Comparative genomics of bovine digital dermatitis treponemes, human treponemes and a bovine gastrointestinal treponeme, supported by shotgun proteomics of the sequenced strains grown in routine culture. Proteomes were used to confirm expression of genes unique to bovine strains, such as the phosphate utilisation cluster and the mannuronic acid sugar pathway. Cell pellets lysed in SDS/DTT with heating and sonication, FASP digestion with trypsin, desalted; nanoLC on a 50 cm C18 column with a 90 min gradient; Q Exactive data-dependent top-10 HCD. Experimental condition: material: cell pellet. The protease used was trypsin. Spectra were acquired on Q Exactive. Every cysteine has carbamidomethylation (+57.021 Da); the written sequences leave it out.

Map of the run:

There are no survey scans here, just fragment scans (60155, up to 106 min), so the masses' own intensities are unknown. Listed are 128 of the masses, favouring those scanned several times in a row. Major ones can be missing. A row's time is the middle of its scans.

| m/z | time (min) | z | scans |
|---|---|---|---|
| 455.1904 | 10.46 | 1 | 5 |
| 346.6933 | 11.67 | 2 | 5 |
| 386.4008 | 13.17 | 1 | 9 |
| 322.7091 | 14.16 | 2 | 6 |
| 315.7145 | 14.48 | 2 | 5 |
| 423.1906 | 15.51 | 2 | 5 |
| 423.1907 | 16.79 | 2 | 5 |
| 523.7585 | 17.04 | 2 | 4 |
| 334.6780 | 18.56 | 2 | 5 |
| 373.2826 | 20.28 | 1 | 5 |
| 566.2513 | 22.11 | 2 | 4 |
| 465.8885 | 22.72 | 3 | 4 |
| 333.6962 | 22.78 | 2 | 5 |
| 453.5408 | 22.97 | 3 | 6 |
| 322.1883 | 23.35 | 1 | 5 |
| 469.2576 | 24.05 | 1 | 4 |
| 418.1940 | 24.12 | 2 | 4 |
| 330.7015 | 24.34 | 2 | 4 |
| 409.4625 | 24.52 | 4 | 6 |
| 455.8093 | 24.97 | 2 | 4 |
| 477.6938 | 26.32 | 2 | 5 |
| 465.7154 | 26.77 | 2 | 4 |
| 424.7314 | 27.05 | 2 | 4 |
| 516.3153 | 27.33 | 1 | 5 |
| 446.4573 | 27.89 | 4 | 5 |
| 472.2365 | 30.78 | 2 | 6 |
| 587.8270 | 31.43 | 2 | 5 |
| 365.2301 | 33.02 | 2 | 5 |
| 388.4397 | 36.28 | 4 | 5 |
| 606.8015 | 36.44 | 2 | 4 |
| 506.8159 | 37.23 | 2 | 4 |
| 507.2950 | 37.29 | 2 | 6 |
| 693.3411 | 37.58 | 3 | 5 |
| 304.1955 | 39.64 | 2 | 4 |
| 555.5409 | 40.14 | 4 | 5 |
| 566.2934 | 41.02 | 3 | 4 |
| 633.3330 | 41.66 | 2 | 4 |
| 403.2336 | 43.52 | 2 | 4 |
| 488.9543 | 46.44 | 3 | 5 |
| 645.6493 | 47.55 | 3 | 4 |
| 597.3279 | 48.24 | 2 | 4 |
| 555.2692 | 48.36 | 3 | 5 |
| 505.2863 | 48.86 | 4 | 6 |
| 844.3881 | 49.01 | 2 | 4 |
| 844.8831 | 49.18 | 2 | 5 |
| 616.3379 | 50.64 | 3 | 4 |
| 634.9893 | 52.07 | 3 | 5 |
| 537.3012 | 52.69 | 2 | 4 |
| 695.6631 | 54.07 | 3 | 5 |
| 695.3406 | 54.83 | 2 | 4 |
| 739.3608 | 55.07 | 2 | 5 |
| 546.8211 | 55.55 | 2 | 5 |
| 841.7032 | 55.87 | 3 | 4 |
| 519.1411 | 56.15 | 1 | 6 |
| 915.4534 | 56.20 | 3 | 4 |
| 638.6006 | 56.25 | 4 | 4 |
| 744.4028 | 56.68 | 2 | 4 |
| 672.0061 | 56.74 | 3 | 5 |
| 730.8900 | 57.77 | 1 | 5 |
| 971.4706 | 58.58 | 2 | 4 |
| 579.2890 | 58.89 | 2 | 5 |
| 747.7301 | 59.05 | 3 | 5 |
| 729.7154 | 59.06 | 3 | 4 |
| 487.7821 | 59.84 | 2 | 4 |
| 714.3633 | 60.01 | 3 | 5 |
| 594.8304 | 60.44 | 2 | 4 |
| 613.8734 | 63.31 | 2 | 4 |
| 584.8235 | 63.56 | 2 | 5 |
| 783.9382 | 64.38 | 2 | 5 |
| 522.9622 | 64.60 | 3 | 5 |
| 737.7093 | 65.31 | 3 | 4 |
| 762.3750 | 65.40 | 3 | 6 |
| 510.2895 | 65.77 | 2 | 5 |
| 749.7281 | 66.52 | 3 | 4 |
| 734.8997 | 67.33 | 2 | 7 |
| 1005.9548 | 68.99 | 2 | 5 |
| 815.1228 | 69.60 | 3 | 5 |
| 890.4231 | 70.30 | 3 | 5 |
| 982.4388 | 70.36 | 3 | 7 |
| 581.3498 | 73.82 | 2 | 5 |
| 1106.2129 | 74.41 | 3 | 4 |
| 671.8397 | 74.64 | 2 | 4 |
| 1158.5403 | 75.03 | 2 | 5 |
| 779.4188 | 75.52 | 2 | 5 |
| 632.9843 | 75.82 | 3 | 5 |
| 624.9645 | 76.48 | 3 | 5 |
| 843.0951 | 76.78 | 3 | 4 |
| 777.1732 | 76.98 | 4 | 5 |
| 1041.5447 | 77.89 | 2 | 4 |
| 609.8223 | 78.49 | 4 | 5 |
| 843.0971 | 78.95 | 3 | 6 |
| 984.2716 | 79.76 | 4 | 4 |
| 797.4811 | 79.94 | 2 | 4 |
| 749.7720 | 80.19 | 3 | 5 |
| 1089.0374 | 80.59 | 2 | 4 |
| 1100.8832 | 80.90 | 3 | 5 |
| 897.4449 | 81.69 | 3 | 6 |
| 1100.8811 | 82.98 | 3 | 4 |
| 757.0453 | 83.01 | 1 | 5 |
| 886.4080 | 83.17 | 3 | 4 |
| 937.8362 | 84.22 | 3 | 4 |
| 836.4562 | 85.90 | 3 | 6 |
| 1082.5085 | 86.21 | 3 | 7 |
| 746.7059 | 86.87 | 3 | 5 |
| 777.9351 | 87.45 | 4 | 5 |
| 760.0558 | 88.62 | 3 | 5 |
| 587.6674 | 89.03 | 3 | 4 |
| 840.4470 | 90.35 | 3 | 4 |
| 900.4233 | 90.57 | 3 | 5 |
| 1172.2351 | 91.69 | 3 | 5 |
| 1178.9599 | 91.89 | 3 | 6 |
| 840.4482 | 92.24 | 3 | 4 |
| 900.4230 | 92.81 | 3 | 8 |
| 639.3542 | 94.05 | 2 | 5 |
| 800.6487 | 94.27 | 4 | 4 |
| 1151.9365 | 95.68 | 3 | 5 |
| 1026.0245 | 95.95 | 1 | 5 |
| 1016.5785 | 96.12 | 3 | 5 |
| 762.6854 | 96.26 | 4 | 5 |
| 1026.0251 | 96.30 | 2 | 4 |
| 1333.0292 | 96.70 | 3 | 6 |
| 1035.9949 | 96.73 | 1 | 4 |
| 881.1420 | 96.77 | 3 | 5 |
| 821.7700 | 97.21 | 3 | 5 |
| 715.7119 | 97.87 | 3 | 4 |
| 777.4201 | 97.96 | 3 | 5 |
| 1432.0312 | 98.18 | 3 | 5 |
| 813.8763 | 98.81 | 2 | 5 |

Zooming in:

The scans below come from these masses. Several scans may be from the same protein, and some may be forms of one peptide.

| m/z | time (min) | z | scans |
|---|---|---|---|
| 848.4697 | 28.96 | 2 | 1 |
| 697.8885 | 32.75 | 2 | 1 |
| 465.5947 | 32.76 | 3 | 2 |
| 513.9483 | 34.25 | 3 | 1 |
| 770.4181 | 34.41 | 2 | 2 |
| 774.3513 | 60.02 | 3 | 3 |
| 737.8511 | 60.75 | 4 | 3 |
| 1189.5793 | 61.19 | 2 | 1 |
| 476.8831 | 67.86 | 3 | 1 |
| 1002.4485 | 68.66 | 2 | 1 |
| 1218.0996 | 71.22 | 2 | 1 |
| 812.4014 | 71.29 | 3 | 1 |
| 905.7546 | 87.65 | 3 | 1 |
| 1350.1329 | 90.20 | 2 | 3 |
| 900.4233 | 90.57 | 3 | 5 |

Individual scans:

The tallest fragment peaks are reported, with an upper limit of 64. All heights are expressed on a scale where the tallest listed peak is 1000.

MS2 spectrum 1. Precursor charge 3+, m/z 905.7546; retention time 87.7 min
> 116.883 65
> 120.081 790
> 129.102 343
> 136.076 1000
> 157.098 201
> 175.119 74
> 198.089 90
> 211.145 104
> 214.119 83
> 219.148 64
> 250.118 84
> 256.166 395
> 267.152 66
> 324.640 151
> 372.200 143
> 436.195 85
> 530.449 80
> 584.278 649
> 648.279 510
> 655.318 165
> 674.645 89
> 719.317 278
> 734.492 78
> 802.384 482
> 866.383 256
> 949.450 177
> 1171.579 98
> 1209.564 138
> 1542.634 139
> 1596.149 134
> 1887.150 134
Candidate: GVVFSDDGSIVSYVNYFFAPDM[Oxidation]NR, 0.90
Protein: Solute-binding protein family 5 domain-containing protein (TPHV1_70020, A0A0B7GZT4, Treponema phagedenis)
Fragment assignments:
ion	m/z
imm. Y	136.08
imm. F	120.08
y5-CH4SO	584.28
y5	648.28
y7-CH4SO	802.38
b3	256.17
a2	129.10
y6	719.32
y7	866.38
b2	157.10
y8-CH4SO	949.45
y6-CH4SO	655.32
y5 2+	324.64
y3-CH4SO	372.20
y3	436.20
int(VN)	214.12
y1	175.12

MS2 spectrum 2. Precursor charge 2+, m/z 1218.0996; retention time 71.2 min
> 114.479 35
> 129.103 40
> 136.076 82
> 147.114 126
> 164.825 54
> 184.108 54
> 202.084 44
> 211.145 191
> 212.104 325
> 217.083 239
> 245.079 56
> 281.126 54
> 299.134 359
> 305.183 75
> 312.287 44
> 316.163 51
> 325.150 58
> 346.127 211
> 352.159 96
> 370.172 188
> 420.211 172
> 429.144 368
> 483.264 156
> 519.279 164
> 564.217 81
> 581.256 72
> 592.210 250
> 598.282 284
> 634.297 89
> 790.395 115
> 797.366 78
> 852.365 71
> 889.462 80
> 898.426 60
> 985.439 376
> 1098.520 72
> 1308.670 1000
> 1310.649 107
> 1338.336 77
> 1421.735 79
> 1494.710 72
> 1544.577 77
Candidate: TDEAPNSAIDIPLLSTYDVDSAK, 0.99
Protein: Solute-binding protein family 5 domain-containing protein (TPHV1_70020, A0A0B7GZT4, Treponema phagedenis)
Fragment assignments:
ion	m/z
y12	1308.67
y9	985.44
int(PNS)	299.13
int(PN)	212.10
int(PNSAID)	598.28
b2	217.08
b3	346.13
int(IP)	211.15
int(APNS)	370.17
y4	420.21
y5	519.28
y1	147.11
y6	634.30
imm. Y	136.08
y7	797.37
y3	305.18
y10	1098.52
y8	898.43
int(DE)	245.08
int(PNS-H2O)	281.13
int(PN-CO)	184.11
int(NS)	202.08
y1-H2O	129.10

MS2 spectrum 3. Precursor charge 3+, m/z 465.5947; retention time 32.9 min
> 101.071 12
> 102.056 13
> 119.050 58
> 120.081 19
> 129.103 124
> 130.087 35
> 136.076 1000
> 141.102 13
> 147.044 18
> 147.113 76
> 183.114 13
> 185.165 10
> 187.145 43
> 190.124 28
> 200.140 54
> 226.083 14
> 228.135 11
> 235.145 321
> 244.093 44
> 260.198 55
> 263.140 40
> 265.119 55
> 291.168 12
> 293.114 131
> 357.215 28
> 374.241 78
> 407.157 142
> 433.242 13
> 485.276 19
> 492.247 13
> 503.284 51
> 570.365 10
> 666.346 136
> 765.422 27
Candidate: KVGSGFTVSVAASGK, 0.60 / another sequence or form, 0.40
Protein: Solute-binding protein family 5 domain-containing protein (TPHV1_70020, A0A0B7GZT4, Treponema phagedenis), if the peptide is right
Fragment assignments:
ion	m/z
y1-H2O	129.10
y1	147.11
y1-NH3	130.09
imm. F	120.08
y5	433.24
y3	291.17

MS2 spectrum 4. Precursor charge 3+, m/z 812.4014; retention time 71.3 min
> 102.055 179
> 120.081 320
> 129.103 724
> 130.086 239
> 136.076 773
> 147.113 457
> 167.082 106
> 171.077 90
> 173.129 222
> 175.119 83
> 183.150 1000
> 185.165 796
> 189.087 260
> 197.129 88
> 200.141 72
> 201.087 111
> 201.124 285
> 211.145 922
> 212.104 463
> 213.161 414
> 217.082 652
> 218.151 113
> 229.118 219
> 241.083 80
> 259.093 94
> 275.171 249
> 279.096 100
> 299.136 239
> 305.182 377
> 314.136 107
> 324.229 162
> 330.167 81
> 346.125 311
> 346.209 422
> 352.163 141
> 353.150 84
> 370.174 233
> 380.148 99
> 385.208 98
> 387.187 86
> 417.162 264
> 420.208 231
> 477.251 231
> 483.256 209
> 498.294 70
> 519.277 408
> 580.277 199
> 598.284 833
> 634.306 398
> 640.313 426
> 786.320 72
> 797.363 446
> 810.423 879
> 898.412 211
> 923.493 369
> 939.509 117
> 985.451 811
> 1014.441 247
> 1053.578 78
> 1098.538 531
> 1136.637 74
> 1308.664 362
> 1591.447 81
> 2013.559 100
The same neutral mass as scan 2, in a different charge state and at about the same time. Shared peaks include scan 2's y4, y5, y6, y7, y8, y9, y10 and y12.
Candidate: TDEAPNSAIDIPLLSTYDVDSAK, 0.99
Protein: Solute-binding protein family 5 domain-containing protein (TPHV1_70020, A0A0B7GZT4, Treponema phagedenis)
Fragment assignments:
ion	m/z
int(PNSAID)	598.28
y9	985.45
imm. Y	136.08
y1-H2O	129.10
b2	217.08
y10	1098.54
y1	147.11
y7	797.36
y5	519.28
y6	634.31
y3	305.18
y12	1308.66
b3	346.13
y2-NH3	201.12
b4	417.16
a2	189.09
b10	1014.44
y1-NH3	130.09
int(PNS)	299.14
int(APNS)	370.17
y4	420.21
y8	898.41
int(PNSAI)	483.26
imm. E	102.06
int(IPL)	324.23
y2	218.15
int(TYD)	380.15
int(SAID)	387.19
b8	786.32
y2-H2O	200.14
Further peaks fit a co-eluting peptide: IVGDLKPSEITVEELGLYMAGAK [z=3] - b2 213.16, y3 275.17, y4 346.21, b4 385.21, y5 477.25, b5 498.29, y6 640.31, y8 810.42, b9 939.51

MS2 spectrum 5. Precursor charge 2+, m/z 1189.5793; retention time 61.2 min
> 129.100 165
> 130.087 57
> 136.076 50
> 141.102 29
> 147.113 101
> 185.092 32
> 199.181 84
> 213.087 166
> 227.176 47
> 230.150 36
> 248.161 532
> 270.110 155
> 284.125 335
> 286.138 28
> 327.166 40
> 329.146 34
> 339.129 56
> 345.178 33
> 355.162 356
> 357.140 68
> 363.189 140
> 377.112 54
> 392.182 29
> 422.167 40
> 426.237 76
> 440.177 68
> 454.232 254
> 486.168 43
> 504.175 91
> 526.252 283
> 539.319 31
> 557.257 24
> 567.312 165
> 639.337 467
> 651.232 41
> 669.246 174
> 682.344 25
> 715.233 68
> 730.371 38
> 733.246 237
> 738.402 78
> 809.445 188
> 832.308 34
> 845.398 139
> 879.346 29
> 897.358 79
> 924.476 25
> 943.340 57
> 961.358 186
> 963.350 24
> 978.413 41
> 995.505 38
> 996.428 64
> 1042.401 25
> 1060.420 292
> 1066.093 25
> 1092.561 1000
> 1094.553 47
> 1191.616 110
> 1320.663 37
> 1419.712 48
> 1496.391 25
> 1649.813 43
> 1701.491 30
Candidate: LLPDGSM[Oxidation]GGDVEVPADAVLYDTK, 0.99
Protein: Solute-binding protein family 5 domain-containing protein (TPHV1_70020, A0A0B7GZT4, Treponema phagedenis)
Fragment assignments:
ion	m/z
y10	1092.56
y2	248.16
y5	639.34
int(PADA)	355.16
int(PAD)	284.13
y4	526.25
int(PADAV)	454.23
y7	809.45
int(PD)	213.09
int(PADAVL)	567.31
int(PDG)	270.11
y3	363.19
y11	1191.62
y1	147.11
int(PDGSM[Oxidation])	504.18
a2	199.18
y6	738.40
int(PDGS)	357.14
y1-NH3	130.09
int(M[Oxidation]GGD)	377.11
imm. Y	136.08
b2	227.18
y9	995.51
y12	1320.66
y2-H2O	230.15
int(GGDV)	329.15
y3-H2O	345.18
int(PD-CO)	185.09
int(LYD)	392.18
int(DAV)	286.14
y8	924.48

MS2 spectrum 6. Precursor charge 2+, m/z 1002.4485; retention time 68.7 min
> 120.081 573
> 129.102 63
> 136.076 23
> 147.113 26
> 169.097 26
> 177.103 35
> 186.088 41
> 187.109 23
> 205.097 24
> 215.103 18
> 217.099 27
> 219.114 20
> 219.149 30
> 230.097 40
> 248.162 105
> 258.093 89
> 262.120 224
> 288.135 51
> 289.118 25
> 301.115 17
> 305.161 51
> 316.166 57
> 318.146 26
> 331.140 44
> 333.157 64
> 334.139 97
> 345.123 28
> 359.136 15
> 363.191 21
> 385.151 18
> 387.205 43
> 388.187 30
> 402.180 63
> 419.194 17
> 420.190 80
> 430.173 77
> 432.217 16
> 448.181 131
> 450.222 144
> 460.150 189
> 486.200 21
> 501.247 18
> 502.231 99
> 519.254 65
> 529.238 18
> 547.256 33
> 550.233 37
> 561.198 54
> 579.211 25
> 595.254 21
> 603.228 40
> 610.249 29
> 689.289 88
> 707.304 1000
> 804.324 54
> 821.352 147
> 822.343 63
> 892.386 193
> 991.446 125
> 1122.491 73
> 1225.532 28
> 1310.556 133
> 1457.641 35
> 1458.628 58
Candidate: GGFADVFSTMVANPCSDTK, 0.99
Protein: Solute-binding protein family 5 domain-containing protein (TPHV1_70020, A0A0B7GZT4, Treponema phagedenis)
Fragment assignments:
ion	m/z
y6	707.30
imm. F	120.08
b3	262.12
y8	892.39
int(PCSD)	460.15
y7	821.35
y4	450.22
y12	1310.56
b5	448.18
y9	991.45
y2	248.16
int(FAD)	334.14
int(PC)	258.09
y6-H2O	689.29
a5	420.19
b5-H2O	430.17
y10	1122.49
a6	519.25
b4	333.16
y1-H2O	129.10
y7-NH3	804.32
int(PCSDT)	561.20
a4	305.16
int(AN)	186.09
int(PC-CO)	230.10
int(GF-CO)	177.10
y13	1457.64
b6	547.26
y5	610.25
int(PCS)	345.12
y1	147.11
int(GF)	205.10
int(DV-CO)	187.11
y3	363.19
int(FA)	219.11
b6-H2O	529.24
int(DV)	215.10
y4-H2O	432.22

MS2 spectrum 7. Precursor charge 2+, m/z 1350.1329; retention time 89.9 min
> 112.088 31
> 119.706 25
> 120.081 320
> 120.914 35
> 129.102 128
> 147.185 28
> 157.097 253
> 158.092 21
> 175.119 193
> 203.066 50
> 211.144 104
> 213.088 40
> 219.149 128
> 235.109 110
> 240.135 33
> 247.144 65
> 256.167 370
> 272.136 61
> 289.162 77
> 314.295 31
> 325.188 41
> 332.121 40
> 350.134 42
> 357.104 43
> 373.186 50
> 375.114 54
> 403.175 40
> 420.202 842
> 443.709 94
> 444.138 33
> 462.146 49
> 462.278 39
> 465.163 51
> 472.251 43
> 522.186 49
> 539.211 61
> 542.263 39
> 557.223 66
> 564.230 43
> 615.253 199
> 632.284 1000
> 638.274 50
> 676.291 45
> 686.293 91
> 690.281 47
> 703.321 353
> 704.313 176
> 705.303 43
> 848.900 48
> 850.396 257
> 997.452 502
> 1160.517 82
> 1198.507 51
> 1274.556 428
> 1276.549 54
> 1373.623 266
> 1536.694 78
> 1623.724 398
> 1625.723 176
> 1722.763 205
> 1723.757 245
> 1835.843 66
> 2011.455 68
Relative to scan 1, this peptide measures about 15.99 Da lighter. Shared peaks include scan 1's b2, b3 and y1. Moved by the same mass: that scan's y3 to 420.20, y5 to 632.28, y6 to 703.32, y7 to 850.40.
Candidate: GVVFSDDGSIVSYVNYFFAPDMNR, 0.99
Protein: Solute-binding protein family 5 domain-containing protein (TPHV1_70020, A0A0B7GZT4, Treponema phagedenis)
Fragment assignments:
ion	m/z
y5	632.28
y3	420.20
y8	997.45
y10	1274.56
y13	1623.72
b3	256.17
y6	703.32
imm. F	120.08
y11	1373.62
y7	850.40
b2	157.10
y14 iso1	1723.76
y14	1722.76
y5-NH3	615.25
y1	175.12
a2	129.10
int(VF-CO)	219.15
int(FS)	235.11
y6-NH3	686.29
y9	1160.52
y12	1536.69
y2	289.16
y15	1835.84
int(VF)	247.14
y2-NH3	272.14
int(SDDG)	375.11
int(FSDD)	465.16
int(SD)	203.07
b5-H2O	472.25
int(FSD)	350.13
int(PD)	213.09
y3-NH3	403.18
int(FSD-H2O)	332.12
imm. R-NH3	112.09
y1-NH3	158.09

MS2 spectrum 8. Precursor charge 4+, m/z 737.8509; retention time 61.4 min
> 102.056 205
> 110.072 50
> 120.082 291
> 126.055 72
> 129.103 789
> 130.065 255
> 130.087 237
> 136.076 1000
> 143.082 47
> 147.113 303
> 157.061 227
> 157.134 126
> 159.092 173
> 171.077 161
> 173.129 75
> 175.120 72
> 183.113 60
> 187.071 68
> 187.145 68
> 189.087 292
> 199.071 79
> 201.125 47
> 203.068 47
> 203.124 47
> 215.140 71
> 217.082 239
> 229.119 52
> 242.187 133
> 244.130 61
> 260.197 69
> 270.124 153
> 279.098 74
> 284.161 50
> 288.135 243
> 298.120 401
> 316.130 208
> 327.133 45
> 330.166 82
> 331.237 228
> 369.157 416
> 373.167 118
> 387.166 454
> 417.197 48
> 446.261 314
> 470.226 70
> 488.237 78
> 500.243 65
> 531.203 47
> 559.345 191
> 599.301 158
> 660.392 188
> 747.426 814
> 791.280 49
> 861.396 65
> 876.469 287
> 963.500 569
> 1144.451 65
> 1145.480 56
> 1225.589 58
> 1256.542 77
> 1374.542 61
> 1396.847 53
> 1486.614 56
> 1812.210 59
Candidate: EWAIKDGDDDKYYDSALSESTLDALK, 0.99
Protein: Solute-binding protein family 5 domain-containing protein (TPHV1_70020, A0A0B7GZT4, Treponema phagedenis)
Fragment assignments:
ion	m/z
imm. Y	136.08
y7	747.43
y1-H2O	129.10
y9	963.50
b3	387.17
b3-H2O	369.16
b2-H2O	298.12
y4	446.26
y1	147.11
int(ST)	189.09
y8	876.47
a2	288.14
int(SE)	217.08
y1-NH3	130.09
y3	331.24
b2	316.13
a1	102.06
y5	559.35
y6	660.39
imm. W	159.09
int(ST-H2O)	171.08
y2-H2O	242.19
int(LSE)	330.17
int(SE-H2O)	199.07
b11-NH3	1256.54
int(LS-CO)	173.13
int(YD)	279.10
int(TL)	215.14
y2	260.20
int(DA)	187.07
int(TL-CO)	187.15
int(KD)	244.13
int(LS-H2O)	183.11
b10	1145.48
int(LD)	229.12
int(LSES)	417.20
int(LS)	201.13
int(DS)	203.07
int(YY)	327.13

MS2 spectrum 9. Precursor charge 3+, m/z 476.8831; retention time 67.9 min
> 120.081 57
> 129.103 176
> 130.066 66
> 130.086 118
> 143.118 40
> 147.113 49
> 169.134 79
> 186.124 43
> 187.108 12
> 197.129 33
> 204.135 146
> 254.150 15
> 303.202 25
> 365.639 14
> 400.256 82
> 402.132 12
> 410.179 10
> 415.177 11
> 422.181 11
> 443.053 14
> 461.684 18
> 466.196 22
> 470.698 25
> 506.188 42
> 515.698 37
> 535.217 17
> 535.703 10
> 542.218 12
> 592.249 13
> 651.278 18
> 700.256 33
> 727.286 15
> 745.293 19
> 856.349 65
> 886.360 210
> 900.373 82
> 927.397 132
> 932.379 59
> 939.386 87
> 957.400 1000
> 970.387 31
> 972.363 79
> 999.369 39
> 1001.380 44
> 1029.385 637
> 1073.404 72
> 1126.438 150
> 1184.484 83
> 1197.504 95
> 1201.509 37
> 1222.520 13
Candidate: GGLFMSPWDPVGK with a calcium ion in place of two protons (+37.947 Da) (unlocalised), 0.40 / another sequence or form, 0.60
Protein: Solute-binding protein family 5 domain-containing protein (TPHV1_70020, A0A0B7GZT4, Treponema phagedenis), if the peptide is right
Fragment assignments:
ion	m/z
b9	1029.39
y1-H2O	129.10
b10	1126.44
y2	204.14
y1-NH3	130.09
y10-NH3	1184.48
y4	400.26
imm. F	120.08
y1	147.11
y2-H2O	186.12
y10	1201.51
y3	303.20
y5-H2O	535.22
int(PVG)	254.15
y10-H2O 2+	592.25
y2-NH3	187.11

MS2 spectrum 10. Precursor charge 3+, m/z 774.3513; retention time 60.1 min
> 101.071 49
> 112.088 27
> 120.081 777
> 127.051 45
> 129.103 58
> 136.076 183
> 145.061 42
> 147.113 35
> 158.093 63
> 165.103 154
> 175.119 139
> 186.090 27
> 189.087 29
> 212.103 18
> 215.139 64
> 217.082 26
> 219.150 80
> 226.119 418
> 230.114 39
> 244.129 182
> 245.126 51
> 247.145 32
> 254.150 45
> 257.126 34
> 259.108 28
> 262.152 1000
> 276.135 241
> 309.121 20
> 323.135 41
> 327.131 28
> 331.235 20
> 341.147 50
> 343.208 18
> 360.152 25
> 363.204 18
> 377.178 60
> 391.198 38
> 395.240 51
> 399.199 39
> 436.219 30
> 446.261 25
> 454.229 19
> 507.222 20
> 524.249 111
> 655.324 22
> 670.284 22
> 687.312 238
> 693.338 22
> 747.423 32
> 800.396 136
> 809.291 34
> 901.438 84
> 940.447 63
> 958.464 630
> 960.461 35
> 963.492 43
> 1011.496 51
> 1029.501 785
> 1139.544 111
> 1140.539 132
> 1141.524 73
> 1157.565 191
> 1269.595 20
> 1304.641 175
Relative to scan 8, the neutral mass is about 627.34 Da lighter. The peaks in common include that scan's y1, y3, y4, y7 and y9.
Candidate: DGDDDKYYDSALSESTLDALK, 0.90
Protein: Solute-binding protein family 5 domain-containing protein (TPHV1_70020, A0A0B7GZT4, Treponema phagedenis)
Fragment assignments:
ion	m/z
imm. Y	136.08
y1-H2O	129.10
y9	963.49
a2	145.06
y1	147.11
b7	809.29
y7	747.42
y4	446.26
y3	331.24

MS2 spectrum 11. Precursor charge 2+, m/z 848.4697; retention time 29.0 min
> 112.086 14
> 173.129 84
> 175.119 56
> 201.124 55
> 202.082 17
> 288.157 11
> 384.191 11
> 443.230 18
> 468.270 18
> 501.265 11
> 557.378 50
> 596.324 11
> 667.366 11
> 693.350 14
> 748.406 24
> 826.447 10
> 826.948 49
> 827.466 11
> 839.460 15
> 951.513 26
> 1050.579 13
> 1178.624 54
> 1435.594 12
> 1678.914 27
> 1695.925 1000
Candidate: TVSNVGAVGVQAGAPGRR, 0.60 / another sequence or form, 0.40
Protein: Solute-binding protein family 5 domain-containing protein (TPHV1_70020, A0A0B7GZT4, Treponema phagedenis), if the peptide is right
Fragment assignments:
ion	m/z
precursor	1695.93
a2	173.13
y1	175.12
b2	201.12
y13-NH3	1178.62
y10-NH3	951.51
y16 2+	748.41
y4-NH3	468.27
precursor-H2O 2+	839.46
imm. R-NH3	112.09
y11-NH3	1050.58
b5	501.27
b4-H2O	384.19
y7-NH3	667.37
b3	288.16
y6-NH3	596.32

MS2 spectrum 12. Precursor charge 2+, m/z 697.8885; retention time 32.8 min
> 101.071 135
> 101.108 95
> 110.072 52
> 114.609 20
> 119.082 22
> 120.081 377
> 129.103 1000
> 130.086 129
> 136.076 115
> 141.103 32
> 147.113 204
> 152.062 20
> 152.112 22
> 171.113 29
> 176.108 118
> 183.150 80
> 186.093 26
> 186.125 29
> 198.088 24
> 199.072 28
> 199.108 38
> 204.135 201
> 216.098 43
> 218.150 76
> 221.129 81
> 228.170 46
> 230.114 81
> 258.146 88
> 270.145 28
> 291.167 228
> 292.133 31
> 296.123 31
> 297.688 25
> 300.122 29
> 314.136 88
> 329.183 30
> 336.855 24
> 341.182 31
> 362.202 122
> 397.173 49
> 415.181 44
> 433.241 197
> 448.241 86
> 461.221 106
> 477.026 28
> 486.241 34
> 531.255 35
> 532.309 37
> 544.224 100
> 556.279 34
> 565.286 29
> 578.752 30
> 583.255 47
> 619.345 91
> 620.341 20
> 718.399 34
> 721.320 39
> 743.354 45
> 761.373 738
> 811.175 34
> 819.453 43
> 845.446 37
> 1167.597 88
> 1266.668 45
Candidate: KVGSGFTVSVAASGK, 0.99
Protein: Solute-binding protein family 5 domain-containing protein (TPHV1_70020, A0A0B7GZT4, Treponema phagedenis)
Fragment assignments:
ion	m/z
y1-H2O	129.10
imm. F	120.08
y3	291.17
y1	147.11
y2	204.14
y5	433.24
y1-NH3	130.09
y4	362.20
a1	101.11
y7	619.35
y13	1167.60
int(SVA)	258.15
int(AAS)	230.11
b2	228.17
y14	1266.67
int(ASG)	216.10
y9	819.45
b9-H2O	845.45
y6	532.31
y8	718.40
int(SVAA)	329.18
y2-H2O	186.13
int(ASG-H2O)	198.09

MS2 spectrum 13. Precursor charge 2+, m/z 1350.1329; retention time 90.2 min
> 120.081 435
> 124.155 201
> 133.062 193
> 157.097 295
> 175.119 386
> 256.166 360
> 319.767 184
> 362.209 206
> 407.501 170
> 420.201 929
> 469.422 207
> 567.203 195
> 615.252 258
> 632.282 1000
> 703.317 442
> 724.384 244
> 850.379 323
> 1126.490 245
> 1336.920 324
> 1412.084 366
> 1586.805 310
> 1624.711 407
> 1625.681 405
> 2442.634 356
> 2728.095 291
The same precursor as scan 7 and at about the same time. Recurring here: that scan's b2, b3, y1, y3, y5, y6 and y7.
Candidate: GVVFSDDGSIVSYVNYFFAPDMNR, 0.90
Protein: Solute-binding protein family 5 domain-containing protein (TPHV1_70020, A0A0B7GZT4, Treponema phagedenis)
Fragment assignments:
ion	m/z
y5	632.28
y3	420.20
y6	703.32
imm. F	120.08
y1	175.12
b3	256.17
y7	850.38
b2	157.10
y5-NH3	615.25

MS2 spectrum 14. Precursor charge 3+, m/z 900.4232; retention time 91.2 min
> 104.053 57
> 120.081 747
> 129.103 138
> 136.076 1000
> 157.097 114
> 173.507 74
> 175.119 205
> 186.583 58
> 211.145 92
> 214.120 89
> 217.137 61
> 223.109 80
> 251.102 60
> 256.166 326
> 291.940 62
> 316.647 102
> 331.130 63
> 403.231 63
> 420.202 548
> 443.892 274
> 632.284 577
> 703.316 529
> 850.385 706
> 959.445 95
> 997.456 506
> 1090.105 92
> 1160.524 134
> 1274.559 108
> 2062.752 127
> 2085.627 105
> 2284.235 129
The same neutral mass as scan 7, in a different charge state. Shared peaks include that scan's y1, y3, y5, y6, y7, y8, y9 and y10.
Candidate: GVVFSDDGSIVSYVNYFFAPDMNR, 0.90
Protein: Solute-binding protein family 5 domain-containing protein (TPHV1_70020, A0A0B7GZT4, Treponema phagedenis)
Fragment assignments:
ion	m/z
imm. Y	136.08
imm. F	120.08
y7	850.39
y5	632.28
y3	420.20
y6	703.32
y8	997.46
b3	256.17
y1	175.12
a2	129.10
y9	1160.52
b2	157.10
y10	1274.56
y5 2+	316.65
b10-H2O	959.45
int(VN)	214.12
int(SY-CO)	223.11
b4	403.23
int(SY)	251.10
imm. M	104.05

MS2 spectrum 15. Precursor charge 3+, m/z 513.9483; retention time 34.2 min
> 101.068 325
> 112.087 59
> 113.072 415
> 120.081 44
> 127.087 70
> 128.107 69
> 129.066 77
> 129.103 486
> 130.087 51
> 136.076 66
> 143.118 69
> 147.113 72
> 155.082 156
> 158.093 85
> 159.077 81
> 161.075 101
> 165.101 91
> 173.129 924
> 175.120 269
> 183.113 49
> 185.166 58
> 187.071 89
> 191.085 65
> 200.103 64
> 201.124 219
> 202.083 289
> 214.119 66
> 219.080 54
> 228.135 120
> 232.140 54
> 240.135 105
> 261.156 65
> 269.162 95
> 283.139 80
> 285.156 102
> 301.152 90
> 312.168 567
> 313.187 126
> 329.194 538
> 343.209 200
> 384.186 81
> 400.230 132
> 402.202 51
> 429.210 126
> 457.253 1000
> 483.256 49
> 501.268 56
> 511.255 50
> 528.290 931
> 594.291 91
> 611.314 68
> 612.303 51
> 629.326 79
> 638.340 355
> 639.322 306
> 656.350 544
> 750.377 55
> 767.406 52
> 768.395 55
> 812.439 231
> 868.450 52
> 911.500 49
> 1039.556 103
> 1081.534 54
Candidate: TVSNVGAVGVQAGAPGR, 0.99
Protein: Solute-binding protein family 5 domain-containing protein (TPHV1_70020, A0A0B7GZT4, Treponema phagedenis)
Fragment assignments:
ion	m/z
y5	457.25
y6	528.29
a2	173.13
y3-NH3	312.17
y7	656.35
y3	329.19
y7-NH3	639.32
int(SN)	202.08
y1	175.12
y9	812.44
b2	201.12
int(PG)	155.08
y4	400.23
int(VQ)	228.14
int(GVQ)	285.16
y3 2+	165.10
int(VSN)	301.15
y1-NH3	158.09
b4-H2O	384.19
int(GAPG)	283.14
b7	629.33
int(GA)	129.07
int(PG-CO)	127.09
b7-H2O	611.31
int(NV)	214.12
int(QA)	200.10
imm. R-NH3	112.09
b5	501.27
b9-NH3	768.40
y2	232.14
b9-H2O	767.41
b7-NH3	612.30
b4	402.20
y10	911.50
b2-H2O	183.11
b5-H2O	483.26

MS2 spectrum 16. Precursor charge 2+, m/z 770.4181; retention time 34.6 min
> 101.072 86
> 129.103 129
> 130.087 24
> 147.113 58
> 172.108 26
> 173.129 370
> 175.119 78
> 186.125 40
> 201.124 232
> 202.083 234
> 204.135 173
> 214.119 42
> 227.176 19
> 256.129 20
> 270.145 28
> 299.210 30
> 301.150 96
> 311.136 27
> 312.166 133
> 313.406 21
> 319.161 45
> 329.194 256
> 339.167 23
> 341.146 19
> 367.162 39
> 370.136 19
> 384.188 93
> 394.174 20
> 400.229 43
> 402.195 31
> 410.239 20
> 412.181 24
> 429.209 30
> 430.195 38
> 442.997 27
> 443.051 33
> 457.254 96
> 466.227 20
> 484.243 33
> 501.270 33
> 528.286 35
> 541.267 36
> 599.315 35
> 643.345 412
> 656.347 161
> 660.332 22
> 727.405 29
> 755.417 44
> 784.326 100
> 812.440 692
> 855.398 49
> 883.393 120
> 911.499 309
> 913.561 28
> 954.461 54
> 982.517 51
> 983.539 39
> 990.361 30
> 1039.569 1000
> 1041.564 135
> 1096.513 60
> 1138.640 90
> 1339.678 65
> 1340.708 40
The same neutral mass as scan 15, in a different charge state and at about the same time. Shared peaks include that scan's y1, y3, y4, y5, y6, y7, y9 and y10.
Candidate: TVSNVGAVGVQAGAPGR, 0.99
Protein: Solute-binding protein family 5 domain-containing protein (TPHV1_70020, A0A0B7GZT4, Treponema phagedenis)
Fragment assignments:
ion	m/z
y12	1039.57
y9	812.44
a2	173.13
y10	911.50
y3	329.19
int(SN)	202.08
b2	201.12
y7	656.35
y3-NH3	312.17
y5	457.25
int(VSN)	301.15
b4-H2O	384.19
y13	1138.64
imm. Q	101.07
y1	175.12
y8	755.42
y4	400.23
int(NV)	214.12
int(NV-CO)	186.13
b6-NH3	541.27
y6	528.29
b5-NH3	484.24
b5	501.27
b4	402.20
b3-H2O	270.15

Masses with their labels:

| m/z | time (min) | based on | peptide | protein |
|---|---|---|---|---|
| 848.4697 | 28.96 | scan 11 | TVSNVGAVGVQAGAPGRR (uncertain) | Solute-binding protein family 5 domain-containing protein (A0A0B7GZT4), if the peptide is right |
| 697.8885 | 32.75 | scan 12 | KVGSGFTVSVAASGK | Solute-binding protein family 5 domain-containing protein (A0A0B7GZT4) |
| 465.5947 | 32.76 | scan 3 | KVGSGFTVSVAASGK (uncertain) | Solute-binding protein family 5 domain-containing protein (A0A0B7GZT4), if the peptide is right |
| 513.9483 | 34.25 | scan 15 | TVSNVGAVGVQAGAPGR | Solute-binding protein family 5 domain-containing protein (A0A0B7GZT4) |
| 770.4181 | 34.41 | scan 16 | TVSNVGAVGVQAGAPGR | Solute-binding protein family 5 domain-containing protein (A0A0B7GZT4) |
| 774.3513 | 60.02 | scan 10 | DGDDDKYYDSALSESTLDALK | Solute-binding protein family 5 domain-containing protein (A0A0B7GZT4) |
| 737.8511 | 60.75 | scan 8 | EWAIKDGDDDKYYDSALSESTLDALK | Solute-binding protein family 5 domain-containing protein (A0A0B7GZT4) |
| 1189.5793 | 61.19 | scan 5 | LLPDGSM[Oxidation]GGDVEVPADAVLYDTK | Solute-binding protein family 5 domain-containing protein (A0A0B7GZT4) |
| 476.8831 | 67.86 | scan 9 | GGLFMSPWDPVGK plus a calcium ion in place of two protons (+37.947 Da), site not determined (only a guess) | Solute-binding protein family 5 domain-containing protein (A0A0B7GZT4), if the peptide is right |
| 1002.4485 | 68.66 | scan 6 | GGFADVFSTMVANPCSDTK | Solute-binding protein family 5 domain-containing protein (A0A0B7GZT4) |
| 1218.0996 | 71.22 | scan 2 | TDEAPNSAIDIPLLSTYDVDSAK | Solute-binding protein family 5 domain-containing protein (A0A0B7GZT4) |
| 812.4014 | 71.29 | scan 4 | TDEAPNSAIDIPLLSTYDVDSAK | Solute-binding protein family 5 domain-containing protein (A0A0B7GZT4) |
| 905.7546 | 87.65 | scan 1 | GVVFSDDGSIVSYVNYFFAPDM[Oxidation]NR | Solute-binding protein family 5 domain-containing protein (A0A0B7GZT4) |
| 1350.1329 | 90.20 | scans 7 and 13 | GVVFSDDGSIVSYVNYFFAPDMNR | Solute-binding protein family 5 domain-containing protein (A0A0B7GZT4) |
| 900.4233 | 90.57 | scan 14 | GVVFSDDGSIVSYVNYFFAPDMNR | Solute-binding protein family 5 domain-containing protein (A0A0B7GZT4) |

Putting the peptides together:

- Scans 1, 2, 4, 5, 6, 7, 8, 10, 12, 13, 14, 15 and 16: 8 peptides of Solute-binding protein family 5 domain-containing protein (TPHV1_70020, A0A0B7GZT4, Treponema phagedenis). These scans cover residues 435-476, 481-503, 509-523, 550-575 and 579-619 of its 860 residues. Scans 3, 9 and 11 may belong here too.